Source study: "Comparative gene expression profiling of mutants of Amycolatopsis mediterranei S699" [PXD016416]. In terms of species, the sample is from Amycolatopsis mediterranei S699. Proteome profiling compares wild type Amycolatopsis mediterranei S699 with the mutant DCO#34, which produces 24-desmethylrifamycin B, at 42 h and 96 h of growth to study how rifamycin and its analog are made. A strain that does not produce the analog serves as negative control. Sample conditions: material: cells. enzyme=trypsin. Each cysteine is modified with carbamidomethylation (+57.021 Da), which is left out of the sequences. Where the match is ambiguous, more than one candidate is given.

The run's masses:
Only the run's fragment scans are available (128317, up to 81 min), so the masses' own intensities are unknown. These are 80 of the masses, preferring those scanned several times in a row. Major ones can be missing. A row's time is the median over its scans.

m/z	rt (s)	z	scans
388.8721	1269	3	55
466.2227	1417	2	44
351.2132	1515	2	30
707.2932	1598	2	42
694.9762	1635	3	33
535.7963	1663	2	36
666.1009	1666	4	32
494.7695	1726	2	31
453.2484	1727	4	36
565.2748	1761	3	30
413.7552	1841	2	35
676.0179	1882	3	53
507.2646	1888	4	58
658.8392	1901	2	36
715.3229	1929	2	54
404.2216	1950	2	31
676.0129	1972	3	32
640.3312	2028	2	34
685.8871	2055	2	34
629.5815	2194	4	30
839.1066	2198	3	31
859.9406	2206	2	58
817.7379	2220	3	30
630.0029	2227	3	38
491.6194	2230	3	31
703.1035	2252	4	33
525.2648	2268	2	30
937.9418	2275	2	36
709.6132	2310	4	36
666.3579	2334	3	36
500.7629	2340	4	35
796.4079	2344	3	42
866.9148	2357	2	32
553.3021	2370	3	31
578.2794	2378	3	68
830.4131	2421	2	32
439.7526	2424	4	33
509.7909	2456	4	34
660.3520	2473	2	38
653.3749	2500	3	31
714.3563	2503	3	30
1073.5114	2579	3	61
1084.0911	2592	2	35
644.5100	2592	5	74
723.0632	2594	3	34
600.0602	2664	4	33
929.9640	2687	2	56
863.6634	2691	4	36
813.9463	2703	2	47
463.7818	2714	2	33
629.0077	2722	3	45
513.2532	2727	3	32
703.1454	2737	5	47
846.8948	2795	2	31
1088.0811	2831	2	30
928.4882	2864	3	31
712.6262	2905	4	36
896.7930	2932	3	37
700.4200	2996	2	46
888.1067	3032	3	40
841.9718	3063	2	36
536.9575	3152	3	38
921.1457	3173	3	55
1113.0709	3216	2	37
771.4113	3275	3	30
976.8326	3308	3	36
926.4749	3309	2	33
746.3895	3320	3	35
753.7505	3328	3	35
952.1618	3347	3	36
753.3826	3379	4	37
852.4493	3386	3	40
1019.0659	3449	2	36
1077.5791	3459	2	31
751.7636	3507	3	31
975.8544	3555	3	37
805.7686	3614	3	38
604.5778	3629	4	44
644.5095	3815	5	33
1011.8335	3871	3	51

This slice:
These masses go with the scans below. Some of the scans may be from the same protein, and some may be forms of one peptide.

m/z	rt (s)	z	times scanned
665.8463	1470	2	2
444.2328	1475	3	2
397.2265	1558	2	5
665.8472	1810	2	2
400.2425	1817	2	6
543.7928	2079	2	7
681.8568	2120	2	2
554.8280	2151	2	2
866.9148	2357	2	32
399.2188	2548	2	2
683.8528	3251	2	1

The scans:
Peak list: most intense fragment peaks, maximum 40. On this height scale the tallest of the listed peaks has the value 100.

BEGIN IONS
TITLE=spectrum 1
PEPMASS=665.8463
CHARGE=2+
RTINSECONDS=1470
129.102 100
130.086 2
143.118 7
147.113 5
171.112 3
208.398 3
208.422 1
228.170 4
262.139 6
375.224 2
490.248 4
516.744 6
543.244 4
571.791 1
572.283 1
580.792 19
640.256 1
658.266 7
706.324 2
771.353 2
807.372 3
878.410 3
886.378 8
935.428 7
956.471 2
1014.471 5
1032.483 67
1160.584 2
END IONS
Peak identities: 147.113 y1 | 262.139 y2 | 375.224 y3 | 490.248 y4 | 706.324 y6 | 807.372 y7 | 878.410 y8 | 935.428 y9 | 1032.483 y10 | 516.744 y10^2 | 1160.584 y11 | 580.792 y11^2 | 171.112 b2 | 956.471 b10 | 129.102 y1-H2O | 130.086 y1-NH3 | 1014.471 y10-H2O | 571.791 y11-H2O^2 | 572.283 y11-NH3^2 | 143.118 a2 | 228.170 int. VK | 543.244 int. PGATTD
What it could be:
* AVKPGATTDDIDK (confidence 0.99)
Source protein: Methionine aminopeptidase (map, A0A9R0NU06)

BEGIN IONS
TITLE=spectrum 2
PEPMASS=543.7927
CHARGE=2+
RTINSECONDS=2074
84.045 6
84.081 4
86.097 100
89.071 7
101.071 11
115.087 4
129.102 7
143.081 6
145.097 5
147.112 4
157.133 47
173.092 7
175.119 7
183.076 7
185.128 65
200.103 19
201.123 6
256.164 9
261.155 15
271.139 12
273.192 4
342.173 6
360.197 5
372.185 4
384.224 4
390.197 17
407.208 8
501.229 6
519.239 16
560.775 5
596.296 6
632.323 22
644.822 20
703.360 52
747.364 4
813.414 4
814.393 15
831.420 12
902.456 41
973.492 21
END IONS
Peak identities: 147.112 y1 | 261.155 y3 | 390.197 y4 | 519.239 y5 | 632.323 y6 | 703.360 y7 | 831.420 y8 | 902.456 y9 | 973.492 y10 | 185.128 b2 | 256.164 b3 | 384.224 b4 | 129.102 y1-H2O | 372.185 y4-H2O | 501.229 y5-H2O | 813.414 y8-H2O | 814.393 y8-NH3 | 407.208 y8-H2O^2 | 157.133 a2 | 115.087 int. AA-CO | 143.081 int. AA | 200.103 int. AQ | 271.139 int. AAQ | 342.173 int. AAQA | 84.045 imm. E-H2O | 84.081 imm. K-NH3 | 86.097 imm. L/I | 101.071 imm. Q
What it could be:
* IAAQALEEGGK (confidence 0.99)
Source protein: Methionine aminopeptidase (map, A0A9R0NU06)

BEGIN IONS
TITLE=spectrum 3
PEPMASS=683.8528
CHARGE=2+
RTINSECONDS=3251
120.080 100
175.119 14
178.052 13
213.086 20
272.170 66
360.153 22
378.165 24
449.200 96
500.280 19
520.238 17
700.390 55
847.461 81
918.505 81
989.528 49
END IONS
Peak identities: 175.119 y1 | 272.170 y2 | 500.280 y4 | 700.390 y6 | 847.461 y7 | 918.505 y8 | 989.528 y9 | 378.165 b3 | 449.200 b4 | 520.238 b5 | 213.086 b2-H2O | 360.153 b3-H2O | 120.080 imm. F
What it could be:
* [+42.0106]-TSFAAFTVVEPR (confidence 0.99)
Source protein: HdeD family acid-resistance protein (RAM_07460, A0A9R0U6U5)

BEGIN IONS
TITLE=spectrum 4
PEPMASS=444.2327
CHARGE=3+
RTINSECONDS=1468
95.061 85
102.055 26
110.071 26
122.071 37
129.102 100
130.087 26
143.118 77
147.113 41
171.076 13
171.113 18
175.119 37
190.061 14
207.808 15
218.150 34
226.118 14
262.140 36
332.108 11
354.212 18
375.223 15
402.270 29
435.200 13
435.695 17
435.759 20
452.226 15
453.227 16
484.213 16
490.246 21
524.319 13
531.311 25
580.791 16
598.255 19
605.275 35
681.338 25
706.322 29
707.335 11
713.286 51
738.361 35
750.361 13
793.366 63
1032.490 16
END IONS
The same neutral mass as scan 1, in a different charge state and at about the same time. Recurring here: that scan's b2, y1, y2, y3, y4, y6, y10 and y11^2.
Peak identities: 147.113 y1 | 262.140 y2 | 375.223 y3 | 490.246 y4 | 605.275 y5 | 706.322 y6 | 1032.490 y10 | 580.791 y11^2 | 171.113 b2 | 524.319 b6 | 129.102 y1-H2O | 130.087 y1-NH3 | 143.118 a2 | 226.118 int. PGA | 332.108 int. TDD | 354.212 int. KPGA
What it could be:
* AVKPGATTDDIDK (confidence 0.99)
Source protein: Methionine aminopeptidase (map, A0A9R0NU06)

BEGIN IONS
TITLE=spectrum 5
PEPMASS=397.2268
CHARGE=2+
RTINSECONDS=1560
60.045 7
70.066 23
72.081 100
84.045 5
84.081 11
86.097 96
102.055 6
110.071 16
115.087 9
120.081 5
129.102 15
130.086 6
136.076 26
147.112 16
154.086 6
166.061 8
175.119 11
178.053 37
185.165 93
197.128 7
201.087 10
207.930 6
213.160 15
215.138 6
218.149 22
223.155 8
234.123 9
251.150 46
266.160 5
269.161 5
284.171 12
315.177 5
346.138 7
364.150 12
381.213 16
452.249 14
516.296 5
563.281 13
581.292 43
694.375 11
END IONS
Peak identities: 147.112 y1 | 218.149 y2 | 381.213 y3 | 452.249 y4 | 581.292 y5 | 694.375 y6 | 213.160 b2 | 129.102 y1-H2O | 130.086 y1-NH3 | 563.281 y5-H2O | 185.165 a2 | 201.087 int. EA | 346.138 int. EAY-H2O | 364.150 int. EAY | 72.081 imm. V | 84.045 imm. E-H2O | 84.081 imm. K-NH3 | 86.097 imm. L/I | 102.055 imm. E | 136.076 imm. Y
What it could be:
* VIEAYAK (confidence 0.99)
Source protein: Methionine aminopeptidase (map, A0A9R0NU06)

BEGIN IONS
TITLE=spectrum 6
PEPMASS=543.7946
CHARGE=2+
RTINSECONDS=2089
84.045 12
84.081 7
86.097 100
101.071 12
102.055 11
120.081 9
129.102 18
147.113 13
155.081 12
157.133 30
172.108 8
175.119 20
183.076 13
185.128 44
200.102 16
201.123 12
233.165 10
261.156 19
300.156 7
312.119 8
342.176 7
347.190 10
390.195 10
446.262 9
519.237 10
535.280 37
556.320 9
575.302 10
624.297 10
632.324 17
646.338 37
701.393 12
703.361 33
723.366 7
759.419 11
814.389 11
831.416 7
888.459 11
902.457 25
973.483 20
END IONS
Same precursor as scan 2 and at about the same time. Recurring here: scan 2's y3, y4, y5, y6, y7, y8, y9 and y10.
Peak identities: 147.113 y1 | 261.156 y3 | 390.195 y4 | 519.237 y5 | 632.324 y6 | 703.361 y7 | 831.416 y8 | 902.457 y9 | 973.483 y10 | 185.128 b2 | 129.102 y1-H2O | 814.389 y8-NH3 | 157.133 a2 | 535.280 precursor-NH3^2 | 342.176 int. AAQA | 84.045 imm. E-H2O | 84.081 imm. K-NH3 | 86.097 imm. L/I | 101.071 imm. Q | 102.055 imm. E
What it could be:
* IAAQALEEGGK (confidence 0.99)
Source protein: Methionine aminopeptidase (map, A0A9R0NU06)
Probably co-isolated: QAEIAEVAEK, charge 2, m/z 544.29; its peaks: 200.102 b2 | 347.190 y3 | 446.262 y4 | 575.302 y5 | 646.338 y6 | 759.419 y7 | 888.459 y8

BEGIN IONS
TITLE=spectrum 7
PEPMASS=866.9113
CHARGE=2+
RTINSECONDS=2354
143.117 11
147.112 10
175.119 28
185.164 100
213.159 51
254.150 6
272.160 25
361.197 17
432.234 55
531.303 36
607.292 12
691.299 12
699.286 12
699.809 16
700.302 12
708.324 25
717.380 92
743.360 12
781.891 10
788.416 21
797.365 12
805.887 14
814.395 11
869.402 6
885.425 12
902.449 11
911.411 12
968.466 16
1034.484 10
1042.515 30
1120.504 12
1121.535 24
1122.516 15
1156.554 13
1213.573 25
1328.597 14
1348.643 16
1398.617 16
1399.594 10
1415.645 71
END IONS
Peak identities: none made
What it could be: no reliable match

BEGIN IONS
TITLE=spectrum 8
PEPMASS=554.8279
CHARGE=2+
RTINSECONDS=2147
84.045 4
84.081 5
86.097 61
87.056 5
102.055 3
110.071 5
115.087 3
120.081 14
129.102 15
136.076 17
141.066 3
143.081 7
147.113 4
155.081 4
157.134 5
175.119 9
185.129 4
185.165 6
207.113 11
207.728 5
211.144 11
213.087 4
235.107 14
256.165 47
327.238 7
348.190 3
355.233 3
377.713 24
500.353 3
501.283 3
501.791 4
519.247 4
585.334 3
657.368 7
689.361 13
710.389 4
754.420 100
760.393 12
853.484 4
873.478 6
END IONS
Peak identities: 175.119 y1 | 501.283 y4 | 657.368 y6 | 754.420 y7 | 377.713 y7^2 | 853.484 y8 | 143.081 b2 | 256.165 b3 | 355.233 b4 | 115.087 a2 | 327.238 a4 | 155.081 int. PG | 157.134 int. AL-CO | 185.129 int. AL | 84.045 imm. Q-NH3 | 86.097 imm. L/I
What it could be:
* AALVPGVQTPR (confidence 0.99)
Source protein: Methionine aminopeptidase (map, A0A9R0NU06)

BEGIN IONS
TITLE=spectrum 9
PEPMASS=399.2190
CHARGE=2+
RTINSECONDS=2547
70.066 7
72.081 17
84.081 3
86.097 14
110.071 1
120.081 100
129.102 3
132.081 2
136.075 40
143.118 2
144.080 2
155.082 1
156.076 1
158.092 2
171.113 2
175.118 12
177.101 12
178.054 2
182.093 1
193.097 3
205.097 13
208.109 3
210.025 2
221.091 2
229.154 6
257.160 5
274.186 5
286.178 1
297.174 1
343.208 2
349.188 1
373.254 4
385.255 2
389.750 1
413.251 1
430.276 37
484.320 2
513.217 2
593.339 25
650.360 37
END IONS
Peak identities: 175.118 y1 | 274.186 y2 | 373.254 y3 | 430.276 y4 | 593.339 y5 | 297.174 y5^2 | 650.360 y6 | 205.097 b2 | 158.092 y1-NH3 | 257.160 y2-NH3 | 413.251 y4-NH3 | 177.101 a2 | 193.097 int. GY-CO | 221.091 int. GY | 72.081 imm. V | 120.081 imm. F | 136.075 imm. Y
What it could be:
* FGYGVVR (confidence 0.99)
Source protein: Methionine aminopeptidase (map, A0A9R0NU06)

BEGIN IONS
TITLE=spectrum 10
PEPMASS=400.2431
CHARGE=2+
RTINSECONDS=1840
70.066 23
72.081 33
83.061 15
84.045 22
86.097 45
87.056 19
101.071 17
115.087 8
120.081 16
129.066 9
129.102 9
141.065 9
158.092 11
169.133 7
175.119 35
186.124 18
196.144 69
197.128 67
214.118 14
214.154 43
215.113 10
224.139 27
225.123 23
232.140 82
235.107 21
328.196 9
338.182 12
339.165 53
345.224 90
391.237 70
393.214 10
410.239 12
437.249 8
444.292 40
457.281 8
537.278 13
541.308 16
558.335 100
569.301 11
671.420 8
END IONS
Peak identities: 175.119 y1 | 232.140 y2 | 345.224 y3 | 444.292 y4 | 558.335 y5 | 671.420 y6 | 158.092 y1-NH3 | 215.113 y2-NH3 | 541.308 y5-NH3 | 224.139 b2-H2O | 225.123 b2-NH3 | 338.182 b3-H2O | 339.165 b3-NH3 | 437.249 b4-H2O | 101.071 a1 | 214.154 a2 | 328.196 a3 | 391.237 precursor-H2O^2 | 186.124 int. NV-CO | 214.118 int. NV | 72.081 imm. V | 84.045 imm. Q-NH3 | 86.097 imm. L/I | 87.056 imm. N
What it could be:
* QLNVIGR (confidence 0.99)
Source protein: Methionine aminopeptidase (map, A0A9R0NU06)

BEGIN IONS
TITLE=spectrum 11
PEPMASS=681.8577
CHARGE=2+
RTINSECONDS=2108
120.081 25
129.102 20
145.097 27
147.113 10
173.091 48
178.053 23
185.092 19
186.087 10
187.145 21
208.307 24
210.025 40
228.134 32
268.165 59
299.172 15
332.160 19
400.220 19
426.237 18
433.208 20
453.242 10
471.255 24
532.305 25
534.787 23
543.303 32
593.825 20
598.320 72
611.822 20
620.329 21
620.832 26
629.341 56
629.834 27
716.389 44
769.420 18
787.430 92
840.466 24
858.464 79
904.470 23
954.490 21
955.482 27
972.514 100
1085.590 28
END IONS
Peak identities: none made
What it could be: unknown

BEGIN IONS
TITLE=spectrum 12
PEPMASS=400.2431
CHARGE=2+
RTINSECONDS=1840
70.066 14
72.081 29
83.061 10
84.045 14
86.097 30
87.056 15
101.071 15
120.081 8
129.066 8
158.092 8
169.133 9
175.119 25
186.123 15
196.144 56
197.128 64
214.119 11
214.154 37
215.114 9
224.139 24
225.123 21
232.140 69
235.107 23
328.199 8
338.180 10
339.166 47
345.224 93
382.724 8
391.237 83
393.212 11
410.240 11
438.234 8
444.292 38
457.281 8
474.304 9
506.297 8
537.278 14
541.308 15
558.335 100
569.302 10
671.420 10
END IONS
Same precursor as scan 10 and at about the same time. Recurring here: scan 10's y1, y2, y3, y4, y5 and y6.
Peak identities: 175.119 y1 | 232.140 y2 | 345.224 y3 | 444.292 y4 | 558.335 y5 | 671.420 y6 | 158.092 y1-NH3 | 215.114 y2-NH3 | 541.308 y5-NH3 | 224.139 b2-H2O | 225.123 b2-NH3 | 338.180 b3-H2O | 339.166 b3-NH3 | 438.234 b4-NH3 | 101.071 a1 | 214.154 a2 | 328.199 a3 | 391.237 precursor-H2O^2 | 186.123 int. NV-CO | 214.119 int. NV | 72.081 imm. V | 84.045 imm. Q-NH3 | 86.097 imm. L/I | 87.056 imm. N
What it could be:
* QLNVIGR (confidence 0.99)
Source protein: Methionine aminopeptidase (map, A0A9R0NU06)

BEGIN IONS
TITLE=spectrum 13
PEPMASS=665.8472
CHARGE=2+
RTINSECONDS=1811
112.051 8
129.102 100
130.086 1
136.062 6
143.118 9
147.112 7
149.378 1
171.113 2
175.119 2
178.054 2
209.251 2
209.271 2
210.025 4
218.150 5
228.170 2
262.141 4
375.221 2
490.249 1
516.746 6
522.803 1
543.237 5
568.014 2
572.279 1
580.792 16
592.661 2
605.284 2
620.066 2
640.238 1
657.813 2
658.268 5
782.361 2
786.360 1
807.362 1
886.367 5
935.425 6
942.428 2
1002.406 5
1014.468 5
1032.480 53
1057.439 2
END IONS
Same precursor as scan 1, but 6 min later. Shared peaks include that scan's y2, y3, y4, y7, y9, y10, y10^2 and y11^2.
Peak identities: 147.112 y1 | 262.141 y2 | 375.221 y3 | 490.249 y4 | 605.284 y5 | 807.362 y7 | 935.425 y9 | 1032.480 y10 | 516.746 y10^2 | 580.792 y11^2 | 171.113 b2 | 129.102 y1-H2O | 130.086 y1-NH3 | 1014.468 y10-H2O | 572.279 y11-NH3^2 | 143.118 a2 | 228.170 int. VK | 543.237 int. PGATTD
What it could be:
* AVKPGATTDDIDK (confidence 0.99)
Source protein: Methionine aminopeptidase (map, A0A9R0NU06)

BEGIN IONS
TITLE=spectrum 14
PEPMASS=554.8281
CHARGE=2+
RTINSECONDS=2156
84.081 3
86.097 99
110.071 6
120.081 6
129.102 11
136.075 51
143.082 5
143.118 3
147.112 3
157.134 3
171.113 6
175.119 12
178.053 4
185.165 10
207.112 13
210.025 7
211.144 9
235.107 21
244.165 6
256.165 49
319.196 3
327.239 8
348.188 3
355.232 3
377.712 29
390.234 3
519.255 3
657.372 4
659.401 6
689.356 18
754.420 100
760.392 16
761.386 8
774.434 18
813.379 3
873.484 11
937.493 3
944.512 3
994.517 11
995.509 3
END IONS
Same precursor as scan 8 and at about the same time. The peaks in common include scan 8's b2, b3, b4, y1, y6, y7 and y7^2.
Peak identities: 175.119 y1 | 657.372 y6 | 754.420 y7 | 377.712 y7^2 | 143.082 b2 | 256.165 b3 | 355.232 b4 | 327.239 a4 | 86.097 imm. L/I
What it could be:
* AALVPGVQTPR (confidence 0.99)
Source protein: Methionine aminopeptidase (map, A0A9R0NU06)

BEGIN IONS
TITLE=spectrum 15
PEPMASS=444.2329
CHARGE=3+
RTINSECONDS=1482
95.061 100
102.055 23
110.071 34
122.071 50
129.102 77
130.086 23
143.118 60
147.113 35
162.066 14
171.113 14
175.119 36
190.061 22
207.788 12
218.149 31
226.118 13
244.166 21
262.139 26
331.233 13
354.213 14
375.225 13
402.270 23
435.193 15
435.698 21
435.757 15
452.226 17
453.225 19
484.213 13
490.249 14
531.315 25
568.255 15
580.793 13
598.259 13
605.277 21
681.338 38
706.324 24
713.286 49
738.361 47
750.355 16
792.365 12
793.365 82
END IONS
Same precursor as scan 4 and at about the same time. Recurring here: scan 4's b2, y1, y2, y3, y4, y5, y6 and y11^2.
Peak identities: 147.113 y1 | 262.139 y2 | 375.225 y3 | 490.249 y4 | 605.277 y5 | 706.324 y6 | 580.793 y11^2 | 171.113 b2 | 129.102 y1-H2O | 130.086 y1-NH3 | 143.118 a2 | 226.118 int. PGA | 354.213 int. KPGA
What it could be:
* AVKPGATTDDIDK (confidence 0.99)
Source protein: Methionine aminopeptidase (map, A0A9R0NU06)

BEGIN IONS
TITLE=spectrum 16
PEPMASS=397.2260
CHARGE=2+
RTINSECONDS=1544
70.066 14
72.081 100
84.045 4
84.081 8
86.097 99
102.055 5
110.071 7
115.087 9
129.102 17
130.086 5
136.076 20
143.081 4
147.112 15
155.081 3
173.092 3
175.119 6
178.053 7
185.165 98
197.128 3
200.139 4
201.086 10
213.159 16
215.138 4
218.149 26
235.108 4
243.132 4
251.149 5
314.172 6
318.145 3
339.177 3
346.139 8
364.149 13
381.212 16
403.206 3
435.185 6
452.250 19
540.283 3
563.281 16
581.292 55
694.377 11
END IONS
Same precursor as scan 5 and at about the same time. Recurring here: that scan's b2, y1, y2, y3, y4, y5 and y6.
Peak identities: 147.112 y1 | 218.149 y2 | 381.212 y3 | 452.250 y4 | 581.292 y5 | 694.377 y6 | 213.159 b2 | 129.102 y1-H2O | 130.086 y1-NH3 | 200.139 y2-H2O | 563.281 y5-H2O | 339.177 y6-NH3^2 | 185.165 a2 | 173.092 int. EA-CO | 201.086 int. EA | 215.138 int. IE-CO | 235.108 int. AY | 243.132 int. IE | 314.172 int. IEA | 346.139 int. EAY-H2O | 364.149 int. EAY | 435.185 int. EAYA | 72.081 imm. V | 84.045 imm. E-H2O | 84.081 imm. K-NH3 | 86.097 imm. L/I | 102.055 imm. E | 136.076 imm. Y
What it could be:
* VIEAYAK (confidence 0.99)
Source protein: Methionine aminopeptidase (map, A0A9R0NU06)

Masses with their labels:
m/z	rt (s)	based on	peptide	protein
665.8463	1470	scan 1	AVKPGATTDDIDK	map
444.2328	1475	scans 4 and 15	AVKPGATTDDIDK	map
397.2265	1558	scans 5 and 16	VIEAYAK	map
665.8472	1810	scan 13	AVKPGATTDDIDK	map
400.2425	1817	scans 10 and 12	QLNVIGR	map
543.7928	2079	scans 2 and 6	IAAQALEEGGK	map
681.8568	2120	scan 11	not assigned	-
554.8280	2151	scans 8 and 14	AALVPGVQTPR	map
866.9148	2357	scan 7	not assigned	-
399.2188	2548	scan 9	FGYGVVR	map
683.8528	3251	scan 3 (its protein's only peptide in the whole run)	[+42.0106]-TSFAAFTVVEPR	HdeD family acid-resistance protein (A0A9R0U6U5) (rests on one peptide)

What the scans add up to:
- Scans 1, 2, 4, 5, 6, 8, 9, 10, 12, 13, 14, 15 and 16: 6 peptides of Methionine aminopeptidase (map, A0A9R0NU06). These scans cover residues 5-15, 56-79, 179-192 and 194-200 of its 285 residues.